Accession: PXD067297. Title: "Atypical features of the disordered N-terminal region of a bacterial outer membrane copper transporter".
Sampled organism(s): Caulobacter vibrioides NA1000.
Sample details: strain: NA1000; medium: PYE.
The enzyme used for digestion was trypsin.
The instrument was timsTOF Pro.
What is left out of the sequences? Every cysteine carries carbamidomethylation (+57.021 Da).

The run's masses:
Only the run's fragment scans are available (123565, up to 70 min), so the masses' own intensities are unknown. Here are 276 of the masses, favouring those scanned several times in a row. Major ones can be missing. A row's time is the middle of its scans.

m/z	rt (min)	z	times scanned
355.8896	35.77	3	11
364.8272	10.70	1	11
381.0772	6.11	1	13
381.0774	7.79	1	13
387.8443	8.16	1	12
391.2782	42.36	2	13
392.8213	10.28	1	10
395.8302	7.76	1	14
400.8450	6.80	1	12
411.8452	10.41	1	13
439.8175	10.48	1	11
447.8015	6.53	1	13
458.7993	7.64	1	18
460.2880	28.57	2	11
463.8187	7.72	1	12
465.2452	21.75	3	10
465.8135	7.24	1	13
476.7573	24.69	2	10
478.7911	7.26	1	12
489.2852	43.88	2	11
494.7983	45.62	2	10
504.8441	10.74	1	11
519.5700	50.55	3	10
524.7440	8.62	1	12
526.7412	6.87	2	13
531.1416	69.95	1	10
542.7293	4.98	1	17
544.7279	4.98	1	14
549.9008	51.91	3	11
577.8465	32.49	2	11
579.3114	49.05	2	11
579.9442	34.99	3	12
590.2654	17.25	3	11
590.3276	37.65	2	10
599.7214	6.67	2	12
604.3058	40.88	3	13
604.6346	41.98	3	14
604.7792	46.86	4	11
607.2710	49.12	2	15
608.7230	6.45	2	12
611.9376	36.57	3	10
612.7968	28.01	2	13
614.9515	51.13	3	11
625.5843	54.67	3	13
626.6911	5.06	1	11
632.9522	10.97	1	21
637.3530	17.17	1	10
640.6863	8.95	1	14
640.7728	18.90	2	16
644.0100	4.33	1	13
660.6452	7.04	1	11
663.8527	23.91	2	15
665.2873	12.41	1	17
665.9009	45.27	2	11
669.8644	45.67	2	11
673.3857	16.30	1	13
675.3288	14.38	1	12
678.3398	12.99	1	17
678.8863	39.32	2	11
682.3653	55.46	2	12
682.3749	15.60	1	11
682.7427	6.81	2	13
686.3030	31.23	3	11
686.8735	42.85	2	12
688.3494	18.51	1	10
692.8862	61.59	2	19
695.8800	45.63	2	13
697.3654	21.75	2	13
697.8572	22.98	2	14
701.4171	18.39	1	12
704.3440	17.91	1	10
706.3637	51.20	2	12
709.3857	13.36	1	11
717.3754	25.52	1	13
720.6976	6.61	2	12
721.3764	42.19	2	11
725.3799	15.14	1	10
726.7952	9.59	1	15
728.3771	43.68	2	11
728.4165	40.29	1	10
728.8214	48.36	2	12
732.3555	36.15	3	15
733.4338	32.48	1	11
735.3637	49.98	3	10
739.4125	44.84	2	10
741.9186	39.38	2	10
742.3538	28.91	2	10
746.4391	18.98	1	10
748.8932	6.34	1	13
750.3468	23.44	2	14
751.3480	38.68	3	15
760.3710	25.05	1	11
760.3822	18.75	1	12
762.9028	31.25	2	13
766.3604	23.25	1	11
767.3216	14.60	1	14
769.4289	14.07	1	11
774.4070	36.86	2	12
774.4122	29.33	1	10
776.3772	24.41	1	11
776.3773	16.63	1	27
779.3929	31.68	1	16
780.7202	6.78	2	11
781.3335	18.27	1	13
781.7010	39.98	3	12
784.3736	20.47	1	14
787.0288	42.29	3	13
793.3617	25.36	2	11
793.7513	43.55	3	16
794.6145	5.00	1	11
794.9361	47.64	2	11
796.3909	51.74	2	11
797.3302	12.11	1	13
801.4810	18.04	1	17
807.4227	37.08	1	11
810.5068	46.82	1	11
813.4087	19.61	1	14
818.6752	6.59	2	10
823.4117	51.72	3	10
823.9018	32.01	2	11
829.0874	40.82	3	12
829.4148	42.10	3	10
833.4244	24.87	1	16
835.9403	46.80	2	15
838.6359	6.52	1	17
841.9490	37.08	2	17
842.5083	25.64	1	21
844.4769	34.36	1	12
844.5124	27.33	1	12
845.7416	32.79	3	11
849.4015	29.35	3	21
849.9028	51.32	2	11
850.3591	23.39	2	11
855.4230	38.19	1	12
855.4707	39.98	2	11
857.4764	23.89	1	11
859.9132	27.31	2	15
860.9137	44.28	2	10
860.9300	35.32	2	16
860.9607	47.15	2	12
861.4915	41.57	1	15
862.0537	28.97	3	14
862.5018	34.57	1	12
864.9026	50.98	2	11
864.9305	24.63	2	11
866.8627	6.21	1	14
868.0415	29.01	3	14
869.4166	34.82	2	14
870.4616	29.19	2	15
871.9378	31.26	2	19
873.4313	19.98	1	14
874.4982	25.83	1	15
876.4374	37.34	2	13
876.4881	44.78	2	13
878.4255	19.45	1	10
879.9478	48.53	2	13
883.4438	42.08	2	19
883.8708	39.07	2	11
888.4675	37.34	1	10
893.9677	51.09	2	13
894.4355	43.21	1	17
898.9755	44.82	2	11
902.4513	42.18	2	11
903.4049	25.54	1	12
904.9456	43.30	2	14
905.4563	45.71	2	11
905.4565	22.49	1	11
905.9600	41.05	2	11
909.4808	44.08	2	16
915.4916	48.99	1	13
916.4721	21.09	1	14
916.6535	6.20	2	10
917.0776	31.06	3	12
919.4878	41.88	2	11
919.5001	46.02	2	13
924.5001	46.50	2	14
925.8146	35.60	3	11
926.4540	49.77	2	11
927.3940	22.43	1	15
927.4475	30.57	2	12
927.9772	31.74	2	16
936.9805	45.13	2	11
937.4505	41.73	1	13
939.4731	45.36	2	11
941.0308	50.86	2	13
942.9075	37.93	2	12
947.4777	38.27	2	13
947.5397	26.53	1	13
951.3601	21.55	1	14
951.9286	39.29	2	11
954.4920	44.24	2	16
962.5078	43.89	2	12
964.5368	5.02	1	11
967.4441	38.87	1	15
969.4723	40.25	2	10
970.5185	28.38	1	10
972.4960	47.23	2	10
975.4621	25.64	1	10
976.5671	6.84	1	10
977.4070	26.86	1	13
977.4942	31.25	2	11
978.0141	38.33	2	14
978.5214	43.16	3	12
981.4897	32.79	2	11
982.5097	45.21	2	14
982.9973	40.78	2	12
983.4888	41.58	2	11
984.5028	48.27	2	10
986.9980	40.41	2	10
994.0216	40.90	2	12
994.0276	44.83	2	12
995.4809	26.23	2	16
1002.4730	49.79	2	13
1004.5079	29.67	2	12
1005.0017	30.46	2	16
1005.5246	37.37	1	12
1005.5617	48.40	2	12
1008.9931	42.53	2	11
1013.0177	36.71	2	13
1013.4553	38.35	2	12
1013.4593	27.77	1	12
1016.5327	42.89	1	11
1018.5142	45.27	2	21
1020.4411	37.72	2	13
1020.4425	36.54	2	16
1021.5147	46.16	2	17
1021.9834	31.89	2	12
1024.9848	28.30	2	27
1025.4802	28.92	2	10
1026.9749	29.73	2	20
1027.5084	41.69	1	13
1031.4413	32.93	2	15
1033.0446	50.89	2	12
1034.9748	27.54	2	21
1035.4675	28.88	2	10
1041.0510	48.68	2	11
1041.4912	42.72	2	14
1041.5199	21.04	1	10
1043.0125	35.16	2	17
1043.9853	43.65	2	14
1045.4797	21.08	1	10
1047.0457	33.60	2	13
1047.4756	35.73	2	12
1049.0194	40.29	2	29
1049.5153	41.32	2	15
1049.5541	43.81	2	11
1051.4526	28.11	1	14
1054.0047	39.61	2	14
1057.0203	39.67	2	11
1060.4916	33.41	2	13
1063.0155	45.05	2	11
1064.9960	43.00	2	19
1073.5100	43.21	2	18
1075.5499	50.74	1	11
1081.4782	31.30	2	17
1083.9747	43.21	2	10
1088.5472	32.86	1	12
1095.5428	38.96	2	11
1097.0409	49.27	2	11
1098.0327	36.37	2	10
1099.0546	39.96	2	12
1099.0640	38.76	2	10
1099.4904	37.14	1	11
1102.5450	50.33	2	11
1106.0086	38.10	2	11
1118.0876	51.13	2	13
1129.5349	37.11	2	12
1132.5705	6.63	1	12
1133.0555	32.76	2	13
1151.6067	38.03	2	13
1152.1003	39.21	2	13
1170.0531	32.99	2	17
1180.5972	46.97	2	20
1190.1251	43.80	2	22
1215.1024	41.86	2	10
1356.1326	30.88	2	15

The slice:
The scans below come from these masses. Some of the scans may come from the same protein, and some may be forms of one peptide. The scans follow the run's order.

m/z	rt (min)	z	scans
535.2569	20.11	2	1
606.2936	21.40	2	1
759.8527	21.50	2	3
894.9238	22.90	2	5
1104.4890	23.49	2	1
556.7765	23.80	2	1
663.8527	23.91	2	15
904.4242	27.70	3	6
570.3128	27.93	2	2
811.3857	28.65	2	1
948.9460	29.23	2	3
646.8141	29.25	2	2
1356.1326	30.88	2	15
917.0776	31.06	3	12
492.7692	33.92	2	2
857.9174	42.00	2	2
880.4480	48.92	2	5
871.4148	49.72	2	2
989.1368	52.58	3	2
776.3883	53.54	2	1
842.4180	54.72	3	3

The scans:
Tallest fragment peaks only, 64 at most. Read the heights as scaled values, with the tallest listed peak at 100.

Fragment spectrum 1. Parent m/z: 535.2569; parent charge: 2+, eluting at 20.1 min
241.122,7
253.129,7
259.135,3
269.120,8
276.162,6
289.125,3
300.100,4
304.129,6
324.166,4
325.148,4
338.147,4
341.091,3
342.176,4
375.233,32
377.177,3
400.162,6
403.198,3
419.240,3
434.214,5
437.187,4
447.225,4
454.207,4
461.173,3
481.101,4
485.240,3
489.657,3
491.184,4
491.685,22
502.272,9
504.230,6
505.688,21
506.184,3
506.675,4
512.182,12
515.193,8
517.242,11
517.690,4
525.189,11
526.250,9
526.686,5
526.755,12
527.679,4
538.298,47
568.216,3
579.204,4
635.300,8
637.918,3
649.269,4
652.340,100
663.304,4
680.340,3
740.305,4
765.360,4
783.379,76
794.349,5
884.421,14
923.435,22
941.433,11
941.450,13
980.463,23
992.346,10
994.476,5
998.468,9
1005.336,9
Likeliest peptide: AGGTMNYVTR
Est. probability: 0.99
From: TonB-dependent receptor (CCNA_00210, A0A0H3C4Q2)
Labelled peaks: [(259.135, "y2-NH3+"), (269.120, "b4-H2O+"), (276.162, "y2+"), (375.233, "y3+"), (400.162, "b5-H2O+"), (515.193, "b6-NH3+"), (526.250, "p-H2O++"), (538.298, "y4+"), (652.340, "y5+"), (765.360, "y6-H2O+"), (783.379, "y6+"), (794.349, "b8+"), (884.421, "y7+"), (923.435, "y8-H2O+"), (941.450, "y8+"), (980.463, "y9-H2O+"), (998.468, "y9+")]

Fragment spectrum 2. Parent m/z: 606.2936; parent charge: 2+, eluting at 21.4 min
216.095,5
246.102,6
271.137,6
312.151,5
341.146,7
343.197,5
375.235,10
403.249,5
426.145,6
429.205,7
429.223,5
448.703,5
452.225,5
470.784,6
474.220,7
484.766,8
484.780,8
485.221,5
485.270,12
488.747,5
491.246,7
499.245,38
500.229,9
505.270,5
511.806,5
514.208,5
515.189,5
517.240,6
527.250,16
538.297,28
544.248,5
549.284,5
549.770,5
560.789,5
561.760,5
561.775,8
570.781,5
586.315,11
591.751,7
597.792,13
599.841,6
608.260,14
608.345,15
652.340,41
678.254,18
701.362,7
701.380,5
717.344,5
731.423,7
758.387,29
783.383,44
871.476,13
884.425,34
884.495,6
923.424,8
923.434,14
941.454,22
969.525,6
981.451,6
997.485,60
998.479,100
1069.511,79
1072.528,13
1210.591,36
Against scan 1, the neutral mass is about 142.07 Da heavier. The peaks in common include that scan's y3+, y4+, y5+, y6+, y7+, y8+ and y9+.
Likeliest peptide: AAAGGTMNYVTR
Est. probability: 0.99
From: TonB-dependent receptor (CCNA_00210, A0A0H3C4Q2)
Labelled peaks: [(271.137, "b4+"), (375.235, "y3+"), (429.205, "b6+"), (538.297, "y4+"), (561.775, "y11-H2O++"), (570.781, "y11++"), (597.792, "p-NH3++"), (652.340, "y5+"), (783.383, "y6+"), (884.425, "y7+"), (923.434, "y8-H2O+"), (941.454, "y8+"), (981.451, "y9-NH3+"), (998.479, "y9+"), (1069.511, "y10+")]

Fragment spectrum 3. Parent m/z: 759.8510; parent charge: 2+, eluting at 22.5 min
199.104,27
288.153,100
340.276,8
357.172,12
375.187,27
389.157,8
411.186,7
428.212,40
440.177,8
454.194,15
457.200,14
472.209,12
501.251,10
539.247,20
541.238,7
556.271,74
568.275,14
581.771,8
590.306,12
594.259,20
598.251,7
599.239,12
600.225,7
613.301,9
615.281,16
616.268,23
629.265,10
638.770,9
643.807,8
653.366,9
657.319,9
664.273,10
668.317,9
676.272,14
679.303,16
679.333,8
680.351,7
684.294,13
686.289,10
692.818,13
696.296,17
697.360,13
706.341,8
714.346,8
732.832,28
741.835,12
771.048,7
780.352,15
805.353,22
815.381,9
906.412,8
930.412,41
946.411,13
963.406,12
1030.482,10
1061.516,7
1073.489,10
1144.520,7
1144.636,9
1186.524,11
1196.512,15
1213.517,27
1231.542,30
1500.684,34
Likeliest peptide: VDVNQGTTDVDSPTA
Est. probability: 0.99
From: TonB-dependent receptor (CCNA_00210, A0A0H3C4Q2)
Labelled peaks: [(288.153, "y3+"), (357.172, "y4-H2O+"), (375.187, "y4+"), (411.186, "b4-NH3+"), (428.212, "b4+"), (457.200, "internal-DVNQ"), (472.209, "y5-H2O+"), (539.247, "b5-NH3+"), (556.271, "b5+"), (613.301, "b6+"), (686.289, "y7-H2O+"), (714.346, "b7+"), (805.353, "y8+"), (815.381, "b8+"), (906.412, "y9+"), (930.412, "b9+"), (1073.489, "y11-H2O+"), (1144.520, "b11+"), (1213.517, "b12-H2O+"), (1231.542, "b12+")]

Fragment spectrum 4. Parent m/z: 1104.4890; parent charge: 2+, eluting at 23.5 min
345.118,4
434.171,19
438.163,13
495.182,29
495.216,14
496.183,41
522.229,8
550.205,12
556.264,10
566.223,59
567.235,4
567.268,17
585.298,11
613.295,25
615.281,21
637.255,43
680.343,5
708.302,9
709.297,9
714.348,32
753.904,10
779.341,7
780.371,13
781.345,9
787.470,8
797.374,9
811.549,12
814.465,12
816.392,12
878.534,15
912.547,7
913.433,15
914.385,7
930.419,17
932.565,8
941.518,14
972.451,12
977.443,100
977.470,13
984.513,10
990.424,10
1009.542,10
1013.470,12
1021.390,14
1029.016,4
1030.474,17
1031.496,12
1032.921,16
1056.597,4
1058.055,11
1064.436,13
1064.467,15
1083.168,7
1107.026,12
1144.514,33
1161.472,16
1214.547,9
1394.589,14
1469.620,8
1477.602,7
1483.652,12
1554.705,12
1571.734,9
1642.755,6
Compared with scan 3, this peptide measures about 689.28 Da heavier. Shared peaks include that scan's b5+, b6+, b7+, b9+ and b11+. Moved by the same mass: scan 3's y3+ to 977.443 (y11+ here), y4+ to 1064.467 (y12+ here).
Likeliest peptide: VDVNQGTTDVDSPTAAAAGGTM(ox)N
Est. probability: 0.99
From: TonB-dependent receptor (CCNA_00210, A0A0H3C4Q2)
Labelled peaks: [(438.163, "y4+"), (495.182, "y5+"), (556.264, "b5+"), (566.223, "y6+"), (585.298, "a6+"), (613.295, "b6+"), (637.255, "y7+"), (708.302, "y8+"), (714.348, "b7+"), (779.341, "y9+"), (797.374, "b8-H2O+"), (913.433, "y11-CH4SO+"), (930.419, "b9+"), (977.443, "y11+"), (1064.467, "y12+"), (1144.514, "b11+"), (1161.472, "y13-H2O+"), (1477.602, "y16-NH3+"), (1483.652, "b15-NH3+"), (1554.705, "b16-NH3+"), (1571.734, "b16+"), (1642.755, "b17+")]

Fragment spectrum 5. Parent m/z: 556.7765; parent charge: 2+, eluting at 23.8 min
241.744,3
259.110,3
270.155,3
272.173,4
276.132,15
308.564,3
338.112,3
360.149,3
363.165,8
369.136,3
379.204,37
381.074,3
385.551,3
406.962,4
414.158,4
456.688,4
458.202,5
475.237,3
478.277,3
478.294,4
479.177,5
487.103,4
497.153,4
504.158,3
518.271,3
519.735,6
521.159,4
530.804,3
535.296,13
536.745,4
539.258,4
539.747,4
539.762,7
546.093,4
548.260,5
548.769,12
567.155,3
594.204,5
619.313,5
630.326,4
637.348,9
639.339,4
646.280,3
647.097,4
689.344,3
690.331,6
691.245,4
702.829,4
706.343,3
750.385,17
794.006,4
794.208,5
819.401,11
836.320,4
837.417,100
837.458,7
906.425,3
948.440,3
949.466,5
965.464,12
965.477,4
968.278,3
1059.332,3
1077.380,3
Likeliest peptide: FQSNTGVGFR
Est. probability: 0.99
From: TonB-dependent receptor (CCNA_00210, A0A0H3C4Q2)
Labelled peaks: [(259.110, "b2-NH3+"), (276.132, "b2+"), (360.149, "internal-SNTG"), (363.165, "b3+"), (379.204, "y3+"), (478.277, "y4+"), (518.271, "y5-NH3+"), (535.296, "y5+"), (548.260, "p-NH3++"), (619.313, "y6-NH3+"), (750.385, "y7+"), (819.401, "y8-H2O+"), (837.417, "y8+"), (948.440, "y9-NH3+"), (965.477, "y9+")]

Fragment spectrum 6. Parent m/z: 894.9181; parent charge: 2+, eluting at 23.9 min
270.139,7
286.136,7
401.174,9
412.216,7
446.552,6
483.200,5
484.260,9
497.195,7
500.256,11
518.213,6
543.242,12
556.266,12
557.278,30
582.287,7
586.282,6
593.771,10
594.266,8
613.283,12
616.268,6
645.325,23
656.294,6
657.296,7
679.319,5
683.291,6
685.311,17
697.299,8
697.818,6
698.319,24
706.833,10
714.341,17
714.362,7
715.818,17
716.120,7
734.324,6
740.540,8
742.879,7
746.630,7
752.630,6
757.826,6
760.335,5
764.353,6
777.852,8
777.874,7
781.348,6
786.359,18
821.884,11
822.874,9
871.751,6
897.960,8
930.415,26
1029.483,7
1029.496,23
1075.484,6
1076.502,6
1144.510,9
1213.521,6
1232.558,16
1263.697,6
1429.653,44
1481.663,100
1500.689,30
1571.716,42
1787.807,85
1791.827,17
Compared with scan 3, this peptide measures about 270.13 Da heavier. Recurring here: that scan's b5+, b7+, b9+ and b11+. Moved by the same mass: that scan's y4+ to 645.325 (y8+ here), y8+ to 1075.484 (y12+ here).
Likeliest peptide: VDVNQGTTDVDSPTAAAAG
Est. probability: 0.99
From: TonB-dependent receptor (CCNA_00210, A0A0H3C4Q2)
Labelled peaks: [(412.216, "internal-PTAAA"), (556.266, "b5+"), (613.283, "b6+"), (645.325, "y8+"), (714.341, "b7+"), (760.335, "y9+"), (930.415, "b9+"), (1029.483, "b10+"), (1075.484, "y12+"), (1144.510, "b11+"), (1213.521, "b12-H2O+"), (1429.653, "b14+"), (1500.689, "b15+"), (1571.716, "b16+")]

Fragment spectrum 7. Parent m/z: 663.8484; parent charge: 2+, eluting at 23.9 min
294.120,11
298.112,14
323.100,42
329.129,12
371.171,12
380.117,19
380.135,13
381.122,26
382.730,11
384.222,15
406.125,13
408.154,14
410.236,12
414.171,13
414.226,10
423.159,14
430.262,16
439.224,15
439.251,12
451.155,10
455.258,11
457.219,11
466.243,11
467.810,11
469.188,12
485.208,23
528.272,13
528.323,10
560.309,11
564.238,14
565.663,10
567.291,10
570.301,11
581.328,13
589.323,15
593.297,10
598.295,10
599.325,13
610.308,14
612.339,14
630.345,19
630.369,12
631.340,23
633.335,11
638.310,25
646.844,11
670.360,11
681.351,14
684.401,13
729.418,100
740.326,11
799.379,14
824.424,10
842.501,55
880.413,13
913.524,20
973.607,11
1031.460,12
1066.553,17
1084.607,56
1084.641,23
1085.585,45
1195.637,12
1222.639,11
Likeliest peptide: NQNGAIVAQ(deam)SVPK
Est. probability: 0.98
From: TonB-dependent receptor (CCNA_00210, A0A0H3C4Q2)
Labelled peaks: [(414.171, "b4+"), (430.262, "y4+"), (485.208, "b5+"), (570.301, "a6+"), (598.295, "b6+"), (612.339, "y6-H2O+"), (630.345, "y6+"), (729.418, "y7+"), (842.501, "y8+"), (880.413, "b9-NH3+"), (913.524, "y9+"), (1084.607, "y11+"), (1195.637, "y12-NH3+")]

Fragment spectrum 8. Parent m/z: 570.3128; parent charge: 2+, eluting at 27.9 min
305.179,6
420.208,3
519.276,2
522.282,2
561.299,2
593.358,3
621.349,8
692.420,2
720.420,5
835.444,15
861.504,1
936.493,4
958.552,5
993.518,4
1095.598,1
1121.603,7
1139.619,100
Likeliest peptide: RFFAVVDTGK
Est. probability: 0.99
From: TonB-dependent receptor (CCNA_00210, A0A0H3C4Q2)
Labelled peaks: [(305.179, "y3+"), (420.208, "y4+"), (519.276, "y5+"), (522.282, "b4+"), (593.358, "a5+"), (621.349, "b5+"), (692.420, "a6+"), (720.420, "b6+"), (835.444, "b7+"), (936.493, "b8+"), (993.518, "b9+"), (1139.619, "p+")]

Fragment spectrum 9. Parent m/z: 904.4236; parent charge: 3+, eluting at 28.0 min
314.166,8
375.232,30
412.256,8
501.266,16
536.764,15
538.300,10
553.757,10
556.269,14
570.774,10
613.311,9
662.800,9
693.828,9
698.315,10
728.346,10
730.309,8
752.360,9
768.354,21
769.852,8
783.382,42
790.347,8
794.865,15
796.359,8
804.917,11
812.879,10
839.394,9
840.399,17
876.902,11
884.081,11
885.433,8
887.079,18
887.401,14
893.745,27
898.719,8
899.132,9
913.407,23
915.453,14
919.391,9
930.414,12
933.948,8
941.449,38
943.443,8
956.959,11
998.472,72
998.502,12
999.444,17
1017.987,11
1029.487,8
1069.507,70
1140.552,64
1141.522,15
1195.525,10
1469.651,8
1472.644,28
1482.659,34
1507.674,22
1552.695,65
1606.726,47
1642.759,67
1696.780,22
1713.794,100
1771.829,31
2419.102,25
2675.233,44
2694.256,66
Relative to scan 6, the neutral mass is about 922.43 Da heavier. Recurring here: that scan's b5+, b9+ and b10+.
Likeliest peptide: VDVNQGTTDVDSPTAAAAGGTMNYVTR
Est. probability: 0.90
From: TonB-dependent receptor (CCNA_00210, A0A0H3C4Q2)
Labelled peaks: [(314.166, "b3+"), (375.232, "y3+"), (538.300, "y4+"), (556.269, "b5+"), (570.774, "y11++"), (783.382, "y6+"), (913.407, "b9-NH3+"), (930.414, "b9+"), (941.449, "y8+"), (998.472, "y9+"), (1029.487, "b10+"), (1069.507, "y10+"), (1140.552, "y11+"), (1482.659, "b15-H2O+"), (1642.759, "b17+"), (1696.780, "b18-NH3+"), (1713.794, "b18+"), (2419.102, "b25-NH3+")]

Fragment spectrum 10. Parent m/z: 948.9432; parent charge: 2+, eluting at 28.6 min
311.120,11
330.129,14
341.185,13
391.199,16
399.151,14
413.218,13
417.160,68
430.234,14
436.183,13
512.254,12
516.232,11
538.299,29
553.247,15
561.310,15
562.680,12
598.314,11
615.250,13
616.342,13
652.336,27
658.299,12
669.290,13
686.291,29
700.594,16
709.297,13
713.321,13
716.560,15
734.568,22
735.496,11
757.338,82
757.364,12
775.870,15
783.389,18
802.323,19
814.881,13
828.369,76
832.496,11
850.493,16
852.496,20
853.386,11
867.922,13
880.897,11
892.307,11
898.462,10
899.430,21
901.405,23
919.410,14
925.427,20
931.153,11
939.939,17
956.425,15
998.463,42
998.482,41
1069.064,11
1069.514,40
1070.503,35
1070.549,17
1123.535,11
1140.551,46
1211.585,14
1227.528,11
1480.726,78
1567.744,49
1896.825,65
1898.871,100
Relative to scan 2, the neutral mass is about 685.30 Da heavier. Shared peaks include that scan's y4+, y5+, y6+, y9+ and y10+. Shifted by that mass: that scan's b4+ to 956.425 (b11+ here).
Likeliest peptide: DVDSPTAAAAGGTMNYVTR
Est. probability: 0.99
From: TonB-dependent receptor (CCNA_00210, A0A0H3C4Q2)
Labelled peaks: [(330.129, "b3+"), (341.185, "internal-PTAA"), (399.151, "b4-H2O+"), (417.160, "b4+"), (538.299, "y4+"), (615.250, "b6+"), (652.336, "y5+"), (658.299, "a7+"), (686.291, "b7+"), (757.338, "b8+"), (775.870, "y16-NH3++"), (783.389, "y6+"), (828.369, "b9+"), (939.939, "p-H2O++"), (956.425, "b11+"), (998.482, "y9+"), (1069.514, "y10+"), (1123.535, "y11-NH3+"), (1140.551, "y11+"), (1211.585, "y12+"), (1227.528, "b14-H2O+"), (1480.726, "y15+"), (1567.744, "y16+")]

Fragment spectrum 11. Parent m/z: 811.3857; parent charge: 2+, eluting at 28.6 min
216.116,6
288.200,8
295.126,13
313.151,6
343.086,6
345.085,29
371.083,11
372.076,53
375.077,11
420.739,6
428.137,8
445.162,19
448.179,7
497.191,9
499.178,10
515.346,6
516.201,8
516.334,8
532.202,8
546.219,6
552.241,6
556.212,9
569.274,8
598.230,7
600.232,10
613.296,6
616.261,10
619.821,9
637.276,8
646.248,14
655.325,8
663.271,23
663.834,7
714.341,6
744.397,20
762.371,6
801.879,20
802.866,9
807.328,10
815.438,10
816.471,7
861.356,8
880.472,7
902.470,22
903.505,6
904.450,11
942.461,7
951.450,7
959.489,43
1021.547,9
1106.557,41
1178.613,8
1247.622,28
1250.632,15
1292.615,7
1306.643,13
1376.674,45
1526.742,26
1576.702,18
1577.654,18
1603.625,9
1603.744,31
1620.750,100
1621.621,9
Likeliest peptide: TNNDAFGSAGGDINIR
Est. probability: 0.99
From: TonB-dependent receptor (CCNA_00210, A0A0H3C4Q2)
Labelled peaks: [(288.200, "y2+"), (428.137, "b4-NH3+"), (445.162, "b4+"), (448.179, "internal-NDAF"), (499.178, "b5-NH3+"), (516.201, "b5+"), (646.248, "b6-NH3+"), (663.271, "b6+"), (744.397, "y7+"), (802.866, "p-NH3++"), (807.328, "b8+"), (815.438, "y8+"), (902.470, "y9+"), (942.461, "y10-NH3+"), (959.489, "y10+"), (1106.557, "y11+"), (1292.615, "y13+")]

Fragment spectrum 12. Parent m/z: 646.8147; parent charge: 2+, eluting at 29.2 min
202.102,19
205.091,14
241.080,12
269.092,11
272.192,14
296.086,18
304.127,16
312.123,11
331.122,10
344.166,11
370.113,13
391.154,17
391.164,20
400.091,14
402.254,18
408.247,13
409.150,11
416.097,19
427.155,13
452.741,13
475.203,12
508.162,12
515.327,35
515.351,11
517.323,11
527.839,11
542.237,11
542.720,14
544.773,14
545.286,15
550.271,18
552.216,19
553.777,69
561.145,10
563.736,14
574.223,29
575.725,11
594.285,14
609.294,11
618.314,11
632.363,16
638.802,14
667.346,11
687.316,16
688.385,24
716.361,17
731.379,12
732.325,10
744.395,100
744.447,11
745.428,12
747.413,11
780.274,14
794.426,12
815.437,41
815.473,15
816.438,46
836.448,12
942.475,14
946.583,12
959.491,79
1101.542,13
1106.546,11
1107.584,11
Compared with scan 11, this peptide measures about 329.14 Da lighter. Shared peaks include that scan's y7+, y8+, y10+ and y11+.
Likeliest peptide: DAFGSAGGDINIR
Est. probability: 0.99
From: TonB-dependent receptor (CCNA_00210, A0A0H3C4Q2)
Labelled peaks: [(391.164, "b4+"), (515.327, "y4+"), (544.773, "y11-H2O++"), (553.777, "y11++"), (744.395, "y7+"), (815.437, "y8+"), (942.475, "y10-NH3+"), (959.491, "y10+"), (1106.546, "y11+")]

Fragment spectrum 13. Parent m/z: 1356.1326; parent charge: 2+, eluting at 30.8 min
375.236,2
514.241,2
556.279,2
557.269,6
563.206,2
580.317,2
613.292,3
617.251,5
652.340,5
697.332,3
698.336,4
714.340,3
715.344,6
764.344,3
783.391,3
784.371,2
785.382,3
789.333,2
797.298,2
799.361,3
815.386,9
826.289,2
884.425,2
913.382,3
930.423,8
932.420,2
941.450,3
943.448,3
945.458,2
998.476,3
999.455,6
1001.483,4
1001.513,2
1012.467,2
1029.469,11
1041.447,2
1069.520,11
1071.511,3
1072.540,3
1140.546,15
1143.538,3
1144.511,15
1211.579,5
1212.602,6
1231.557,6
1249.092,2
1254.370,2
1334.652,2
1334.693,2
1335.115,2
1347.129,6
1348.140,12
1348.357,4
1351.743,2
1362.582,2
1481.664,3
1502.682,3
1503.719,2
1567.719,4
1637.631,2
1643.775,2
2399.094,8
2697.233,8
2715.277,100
The same neutral mass as scan 9, in a different charge state, but 3 min later. Shared peaks include that scan's b9+, b10+, y3+, y6+, y8+, y9+, y10+ and y11+.
Likeliest peptide: VDVNQGTTDVDSPTAAAAGGTMNYVTR
Est. probability: 0.99
From: TonB-dependent receptor (CCNA_00210, A0A0H3C4Q2)
Labelled peaks: [(375.236, "y3+"), (556.279, "b5+"), (613.292, "b6+"), (652.340, "y5+"), (714.340, "b7+"), (783.391, "y6+"), (784.371, "y16++"), (815.386, "b8+"), (884.425, "y7+"), (913.382, "b9-NH3+"), (930.423, "b9+"), (941.450, "y8+"), (998.476, "y9+"), (999.455, "y20++"), (1001.483, "a10+"), (1012.467, "b10-NH3+"), (1029.469, "b10+"), (1069.520, "y10+"), (1140.546, "y11+"), (1144.511, "b11+"), (1211.579, "y12+"), (1231.557, "b12+"), (1249.092, "y25++"), (1347.129, "p-H2O++")]

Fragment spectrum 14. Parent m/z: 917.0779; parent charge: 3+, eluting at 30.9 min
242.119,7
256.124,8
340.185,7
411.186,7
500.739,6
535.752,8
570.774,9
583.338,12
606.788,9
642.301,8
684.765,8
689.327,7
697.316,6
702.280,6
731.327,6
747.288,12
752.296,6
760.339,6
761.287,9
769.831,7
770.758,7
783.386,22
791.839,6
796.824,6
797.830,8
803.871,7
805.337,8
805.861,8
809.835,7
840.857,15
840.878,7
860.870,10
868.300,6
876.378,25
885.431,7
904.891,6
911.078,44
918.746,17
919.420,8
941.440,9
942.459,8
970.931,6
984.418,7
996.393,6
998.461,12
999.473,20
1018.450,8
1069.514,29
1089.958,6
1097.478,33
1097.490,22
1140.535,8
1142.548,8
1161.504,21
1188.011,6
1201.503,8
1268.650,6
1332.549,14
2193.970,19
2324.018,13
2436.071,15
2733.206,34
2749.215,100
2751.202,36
Likeliest peptide: VDVNQGTTDVDSPTAAAAGGTMNYVTR with a potassium ion in place of a proton (+37.956 Da) (unlocalised)
Est. probability: 0.40
From: TonB-dependent receptor (CCNA_00210, A0A0H3C4Q2), if the peptide is right
Labelled peaks: [(411.186, "b4-NH3+"), (570.774, "y11++"), (697.316, "b7-NH3+"), (783.386, "y6+"), (860.870, "y17++"), (911.078, "p-H2O+++"), (941.440, "y8+"), (998.461, "y9+"), (1018.450, "y20++"), (1069.514, "y10+"), (1097.478, "y22++"), (1140.535, "y11+"), (1161.504, "y23++"), (2193.970, "y22+"), (2436.071, "y24+"), (2749.215, "p+")]

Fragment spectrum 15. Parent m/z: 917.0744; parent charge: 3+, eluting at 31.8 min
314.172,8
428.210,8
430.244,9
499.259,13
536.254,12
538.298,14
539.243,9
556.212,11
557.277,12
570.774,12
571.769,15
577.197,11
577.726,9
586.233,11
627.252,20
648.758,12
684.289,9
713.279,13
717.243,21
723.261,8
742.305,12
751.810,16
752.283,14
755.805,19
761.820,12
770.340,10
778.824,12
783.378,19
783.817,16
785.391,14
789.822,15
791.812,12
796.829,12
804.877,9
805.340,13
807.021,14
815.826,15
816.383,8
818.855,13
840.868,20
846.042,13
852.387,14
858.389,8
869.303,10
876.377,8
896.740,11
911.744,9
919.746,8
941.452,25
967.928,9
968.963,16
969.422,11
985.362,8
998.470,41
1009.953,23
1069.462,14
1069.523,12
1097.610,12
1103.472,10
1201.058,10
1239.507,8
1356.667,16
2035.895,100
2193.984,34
Likeliest peptide: VDVNQGTTDVDSPTAAAAGGTMNYVTR plus a potassium ion in place of a proton (+37.956 Da), site not determined
Est. probability: 0.40
From: TonB-dependent receptor (CCNA_00210, A0A0H3C4Q2), if the peptide is right
Labelled peaks: [(314.172, "b3+"), (428.210, "b4+"), (538.298, "y4+"), (539.243, "b5-NH3+"), (570.774, "y11++"), (783.378, "y6+"), (941.452, "y8+"), (967.928, "y19++"), (998.470, "y9+"), (1069.523, "y10+"), (2035.895, "y20+"), (2193.984, "y22+")]

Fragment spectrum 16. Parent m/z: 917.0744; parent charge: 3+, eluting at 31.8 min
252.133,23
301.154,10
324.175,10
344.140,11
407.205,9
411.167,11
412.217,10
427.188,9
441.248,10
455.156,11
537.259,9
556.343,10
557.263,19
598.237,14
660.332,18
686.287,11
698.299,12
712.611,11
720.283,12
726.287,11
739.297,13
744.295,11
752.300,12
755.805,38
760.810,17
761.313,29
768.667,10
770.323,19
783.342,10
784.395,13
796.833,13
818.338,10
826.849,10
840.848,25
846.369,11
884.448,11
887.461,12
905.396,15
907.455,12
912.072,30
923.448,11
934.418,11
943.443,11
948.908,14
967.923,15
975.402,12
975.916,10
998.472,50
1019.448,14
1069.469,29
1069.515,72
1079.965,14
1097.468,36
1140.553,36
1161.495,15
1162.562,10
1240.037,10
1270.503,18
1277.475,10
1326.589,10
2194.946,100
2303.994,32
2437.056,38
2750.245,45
Likeliest peptide: VDVNQGTTDVDSPTAAAAGGTMNYVTR plus a potassium ion in place of a proton (+37.956 Da), site not determined
Est. probability: 0.40
From: TonB-dependent receptor (CCNA_00210, A0A0H3C4Q2), if the peptide is right
Labelled peaks: [(412.217, "internal-PTAAA"), (455.156, "internal-TTD(k)V"), (784.395, "y16++"), (923.448, "y8-H2O+"), (967.923, "y19++"), (998.472, "y9+"), (1069.515, "y10+"), (1097.468, "y22++"), (1140.553, "y11+"), (1161.495, "y23++"), (2303.994, "y23-H2O+")]

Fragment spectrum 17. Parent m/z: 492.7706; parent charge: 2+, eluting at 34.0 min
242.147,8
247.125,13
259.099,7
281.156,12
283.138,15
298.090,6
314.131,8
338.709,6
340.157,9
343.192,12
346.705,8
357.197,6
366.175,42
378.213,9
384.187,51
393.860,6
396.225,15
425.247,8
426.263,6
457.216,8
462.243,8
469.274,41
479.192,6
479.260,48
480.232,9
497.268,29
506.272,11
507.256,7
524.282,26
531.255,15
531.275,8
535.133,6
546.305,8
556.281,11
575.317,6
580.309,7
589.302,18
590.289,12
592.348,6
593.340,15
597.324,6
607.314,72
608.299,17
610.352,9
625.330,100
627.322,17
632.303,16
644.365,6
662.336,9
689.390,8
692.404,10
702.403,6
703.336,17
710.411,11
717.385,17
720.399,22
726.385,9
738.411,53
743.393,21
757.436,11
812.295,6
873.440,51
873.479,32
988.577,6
Likeliest peptide: QIPGQTILD
Est. probability: 0.98
From: TonB-dependent receptor (CCNA_00210, A0A0H3C4Q2)
Labelled peaks: [(242.147, "b2+"), (247.125, "y2+"), (283.138, "internal-PGQ"), (378.213, "b4-H2O+"), (384.187, "internal-PGQT"), (396.225, "b4+"), (497.268, "internal-PGQTI"), (506.272, "b5-H2O+"), (507.256, "b5-NH3+"), (524.282, "b5+"), (607.314, "b6-H2O+"), (608.299, "b6-NH3+"), (610.352, "internal-PGQTIL"), (625.330, "b6+"), (720.399, "b7-H2O+"), (738.411, "b7+"), (743.393, "y7+")]

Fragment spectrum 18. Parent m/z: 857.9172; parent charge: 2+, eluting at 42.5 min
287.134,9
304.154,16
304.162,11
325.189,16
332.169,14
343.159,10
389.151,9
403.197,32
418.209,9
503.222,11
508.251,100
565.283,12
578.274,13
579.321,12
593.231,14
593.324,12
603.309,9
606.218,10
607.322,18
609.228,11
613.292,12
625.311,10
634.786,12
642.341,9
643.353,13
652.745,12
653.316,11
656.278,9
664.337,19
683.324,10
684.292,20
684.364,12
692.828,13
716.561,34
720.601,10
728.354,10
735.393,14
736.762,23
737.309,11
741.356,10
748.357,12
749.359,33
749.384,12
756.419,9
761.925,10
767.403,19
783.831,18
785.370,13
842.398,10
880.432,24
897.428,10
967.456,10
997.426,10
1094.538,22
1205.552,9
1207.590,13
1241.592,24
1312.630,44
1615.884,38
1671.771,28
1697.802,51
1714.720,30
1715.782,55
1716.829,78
Likeliest peptide: MSLAAFQSNTGVGFRE
Est. probability: 0.99
From: TonB-dependent receptor (CCNA_00210, A0A0H3C4Q2)
Labelled peaks: [(287.134, "y2-NH3+"), (304.162, "y2+"), (332.169, "b3+"), (403.197, "b4+"), (418.209, "internal-AAFQ"), (508.251, "y4+"), (607.322, "y5+"), (664.337, "y6+"), (683.324, "y13-H2O++"), (748.357, "y7-NH3+"), (749.359, "b7+"), (1094.538, "y10+"), (1207.590, "b12+"), (1241.592, "y11+"), (1312.630, "y12+")]

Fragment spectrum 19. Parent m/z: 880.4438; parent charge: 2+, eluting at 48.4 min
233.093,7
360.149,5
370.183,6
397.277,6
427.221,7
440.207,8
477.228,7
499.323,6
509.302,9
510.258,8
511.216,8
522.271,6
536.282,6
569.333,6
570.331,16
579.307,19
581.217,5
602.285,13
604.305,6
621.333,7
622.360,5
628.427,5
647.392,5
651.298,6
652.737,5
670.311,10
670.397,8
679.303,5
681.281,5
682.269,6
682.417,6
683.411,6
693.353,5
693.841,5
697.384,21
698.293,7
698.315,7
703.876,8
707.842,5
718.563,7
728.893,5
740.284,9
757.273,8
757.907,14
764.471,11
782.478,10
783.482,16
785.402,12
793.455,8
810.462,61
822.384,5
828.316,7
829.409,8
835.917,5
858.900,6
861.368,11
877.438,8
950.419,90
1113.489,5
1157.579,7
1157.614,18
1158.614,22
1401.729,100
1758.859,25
Likeliest peptide: VALLQDGIPLNDSGNYA
Est. probability: 0.85
From: TonB-dependent receptor (CCNA_00210, A0A0H3C4Q2)
Labelled peaks: [(397.277, "b4+"), (511.216, "y5+"), (622.360, "b6-H2O+"), (697.384, "b7+"), (740.284, "y7+"), (782.478, "a8+"), (793.455, "b8-NH3+"), (810.462, "b8+"), (950.419, "y9+")]

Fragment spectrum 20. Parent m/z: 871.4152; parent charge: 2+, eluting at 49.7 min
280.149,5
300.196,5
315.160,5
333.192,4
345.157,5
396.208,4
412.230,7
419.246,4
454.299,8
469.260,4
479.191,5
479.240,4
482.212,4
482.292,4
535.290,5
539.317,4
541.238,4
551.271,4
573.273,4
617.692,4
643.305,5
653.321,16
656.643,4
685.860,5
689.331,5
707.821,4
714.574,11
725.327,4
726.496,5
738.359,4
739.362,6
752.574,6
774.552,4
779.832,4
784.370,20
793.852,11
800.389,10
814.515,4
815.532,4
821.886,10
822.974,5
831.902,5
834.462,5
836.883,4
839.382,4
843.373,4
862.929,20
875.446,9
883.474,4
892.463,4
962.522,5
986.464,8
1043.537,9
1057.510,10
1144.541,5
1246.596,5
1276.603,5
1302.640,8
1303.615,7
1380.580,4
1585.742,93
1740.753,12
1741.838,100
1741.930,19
Likeliest peptide: VGPWGTSAWFSYANAK
Est. probability: 0.90
From: TonB-dependent receptor (CCNA_00210, A0A0H3C4Q2)
Labelled peaks: [(345.157, "internal-WGT"), (479.240, "b5-H2O+"), (653.321, "y6+"), (738.359, "b8-H2O+"), (784.370, "y14-H2O++"), (800.389, "y7+"), (821.886, "y15++"), (986.464, "y8+"), (1057.510, "y9+"), (1144.541, "y10+"), (1585.742, "y14+"), (1741.838, "p+")]

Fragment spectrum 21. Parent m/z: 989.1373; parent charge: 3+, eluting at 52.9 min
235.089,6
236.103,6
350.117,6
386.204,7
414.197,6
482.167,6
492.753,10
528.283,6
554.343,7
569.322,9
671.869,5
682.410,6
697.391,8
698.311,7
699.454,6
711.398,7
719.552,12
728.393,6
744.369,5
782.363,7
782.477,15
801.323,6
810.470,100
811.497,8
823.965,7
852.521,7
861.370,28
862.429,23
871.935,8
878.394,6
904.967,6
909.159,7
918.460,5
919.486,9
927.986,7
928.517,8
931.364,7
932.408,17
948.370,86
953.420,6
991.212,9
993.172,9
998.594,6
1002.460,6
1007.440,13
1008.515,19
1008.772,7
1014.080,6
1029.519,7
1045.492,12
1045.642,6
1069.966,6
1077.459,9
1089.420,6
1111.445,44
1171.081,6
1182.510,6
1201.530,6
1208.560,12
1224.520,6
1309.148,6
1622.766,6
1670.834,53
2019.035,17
Likeliest peptide: VALLQDGIPLNDSGNYAIYPNQQMDSE
Est. probability: 0.90
From: TonB-dependent receptor (CCNA_00210, A0A0H3C4Q2)
Labelled peaks: [(235.089, "y2+"), (350.117, "y3+"), (414.197, "internal-LQDG"), (697.391, "b7+"), (782.477, "a8+"), (810.470, "b8+"), (931.364, "y8-NH3+"), (948.370, "y8+"), (1111.445, "y9+"), (1224.520, "y10+"), (1670.834, "b16+")]

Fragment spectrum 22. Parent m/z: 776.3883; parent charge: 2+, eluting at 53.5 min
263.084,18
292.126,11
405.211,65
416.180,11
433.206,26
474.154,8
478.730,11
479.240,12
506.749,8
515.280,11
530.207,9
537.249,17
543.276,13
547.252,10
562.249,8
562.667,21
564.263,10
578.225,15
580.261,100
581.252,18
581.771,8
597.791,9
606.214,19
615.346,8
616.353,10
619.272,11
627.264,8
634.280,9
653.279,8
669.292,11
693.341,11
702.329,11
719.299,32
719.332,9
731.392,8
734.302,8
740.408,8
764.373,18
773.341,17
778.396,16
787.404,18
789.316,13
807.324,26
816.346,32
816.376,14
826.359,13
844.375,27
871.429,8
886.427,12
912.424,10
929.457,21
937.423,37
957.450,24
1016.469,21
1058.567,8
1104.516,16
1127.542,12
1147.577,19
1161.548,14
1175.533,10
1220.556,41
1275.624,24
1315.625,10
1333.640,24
Likeliest peptide: IYQPIGDNGDFISL
Est. probability: 0.80
From: TonB-dependent receptor (CCNA_00210, A0A0H3C4Q2), if the peptide is right
Labelled peaks: [(405.211, "b3+"), (433.206, "internal-GDFI"), (615.346, "b5+"), (787.404, "b7+"), (937.423, "y9+"), (1147.577, "y11+"), (1220.556, "b11+"), (1275.624, "y12+"), (1315.625, "b12-H2O+"), (1333.640, "b12+")]

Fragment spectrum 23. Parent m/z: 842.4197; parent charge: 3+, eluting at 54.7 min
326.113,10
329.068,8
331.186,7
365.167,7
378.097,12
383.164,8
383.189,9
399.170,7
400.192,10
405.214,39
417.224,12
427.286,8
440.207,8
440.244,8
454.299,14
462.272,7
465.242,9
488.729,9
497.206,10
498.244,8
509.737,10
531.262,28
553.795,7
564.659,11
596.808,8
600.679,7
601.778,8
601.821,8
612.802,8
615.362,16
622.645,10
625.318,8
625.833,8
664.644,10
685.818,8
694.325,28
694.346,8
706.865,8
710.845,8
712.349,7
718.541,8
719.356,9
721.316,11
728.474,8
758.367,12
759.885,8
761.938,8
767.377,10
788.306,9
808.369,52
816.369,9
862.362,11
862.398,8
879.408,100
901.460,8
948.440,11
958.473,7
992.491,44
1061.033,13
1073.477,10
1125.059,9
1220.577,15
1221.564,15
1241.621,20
Likeliest peptide: IYQPIGDNGDFISLIANYNQNR
Est. probability: 0.99
From: TonB-dependent receptor (CCNA_00210, A0A0H3C4Q2)
Labelled peaks: [(400.192, "y3-NH3+"), (405.214, "b3+"), (417.224, "y3+"), (440.207, "y7++"), (531.262, "y4+"), (596.808, "y10++"), (615.362, "b5+"), (694.325, "y5+"), (808.369, "y6+"), (879.408, "y7+"), (958.473, "b9+"), (992.491, "y8+"), (1061.033, "y19++"), (1073.477, "b10+"), (1125.059, "y20++"), (1220.577, "b11+")]

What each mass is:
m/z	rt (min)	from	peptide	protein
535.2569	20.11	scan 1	AGGTMNYVTR	TonB-dependent receptor (A0A0H3C4Q2)
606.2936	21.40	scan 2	AAAGGTMNYVTR	TonB-dependent receptor (A0A0H3C4Q2)
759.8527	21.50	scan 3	VDVNQGTTDVDSPTA	TonB-dependent receptor (A0A0H3C4Q2)
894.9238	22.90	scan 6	VDVNQGTTDVDSPTAAAAG	TonB-dependent receptor (A0A0H3C4Q2)
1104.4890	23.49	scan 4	VDVNQGTTDVDSPTAAAAGGTM(ox)N	TonB-dependent receptor (A0A0H3C4Q2)
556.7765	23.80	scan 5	FQSNTGVGFR	TonB-dependent receptor (A0A0H3C4Q2)
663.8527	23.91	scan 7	NQNGAIVAQ(deam)SVPK	TonB-dependent receptor (A0A0H3C4Q2)
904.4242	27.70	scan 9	VDVNQGTTDVDSPTAAAAGGTMNYVTR	TonB-dependent receptor (A0A0H3C4Q2)
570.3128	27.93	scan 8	RFFAVVDTGK	TonB-dependent receptor (A0A0H3C4Q2)
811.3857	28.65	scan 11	TNNDAFGSAGGDINIR	TonB-dependent receptor (A0A0H3C4Q2)
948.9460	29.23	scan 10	DVDSPTAAAAGGTMNYVTR	TonB-dependent receptor (A0A0H3C4Q2)
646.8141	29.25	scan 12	DAFGSAGGDINIR	TonB-dependent receptor (A0A0H3C4Q2)
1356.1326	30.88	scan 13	VDVNQGTTDVDSPTAAAAGGTMNYVTR	TonB-dependent receptor (A0A0H3C4Q2)
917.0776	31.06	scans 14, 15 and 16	VDVNQGTTDVDSPTAAAAGGTMNYVTR + a potassium ion in place of a proton (+37.956 Da) (site open) (only a guess)	TonB-dependent receptor (A0A0H3C4Q2), if the peptide is right
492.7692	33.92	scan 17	QIPGQTILD	TonB-dependent receptor (A0A0H3C4Q2)
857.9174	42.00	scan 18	MSLAAFQSNTGVGFRE	TonB-dependent receptor (A0A0H3C4Q2)
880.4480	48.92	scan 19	VALLQDGIPLNDSGNYA	TonB-dependent receptor (A0A0H3C4Q2)
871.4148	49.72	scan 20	VGPWGTSAWFSYANAK	TonB-dependent receptor (A0A0H3C4Q2)
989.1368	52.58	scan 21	VALLQDGIPLNDSGNYAIYPNQQMDSE	TonB-dependent receptor (A0A0H3C4Q2)
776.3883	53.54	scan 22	IYQPIGDNGDFISL (uncertain)	TonB-dependent receptor (A0A0H3C4Q2), if the peptide is right
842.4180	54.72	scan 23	IYQPIGDNGDFISLIANYNQNR	TonB-dependent receptor (A0A0H3C4Q2)

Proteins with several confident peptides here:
- Scans 1, 2, 3, 4, 5, 6, 7, 8, 9, 10, 11, 12, 13, 17, 18, 19, 20, 21 and 23: 18 peptides of TonB-dependent receptor (CCNA_00210, A0A0H3C4Q2). These scans cover residues 45-57, 70-78, 89-104, 111-137, 142-168, 189-214, 233-254 and 261-276 of its 803 residues. Scans 14, 15, 16 and 22 may belong here too.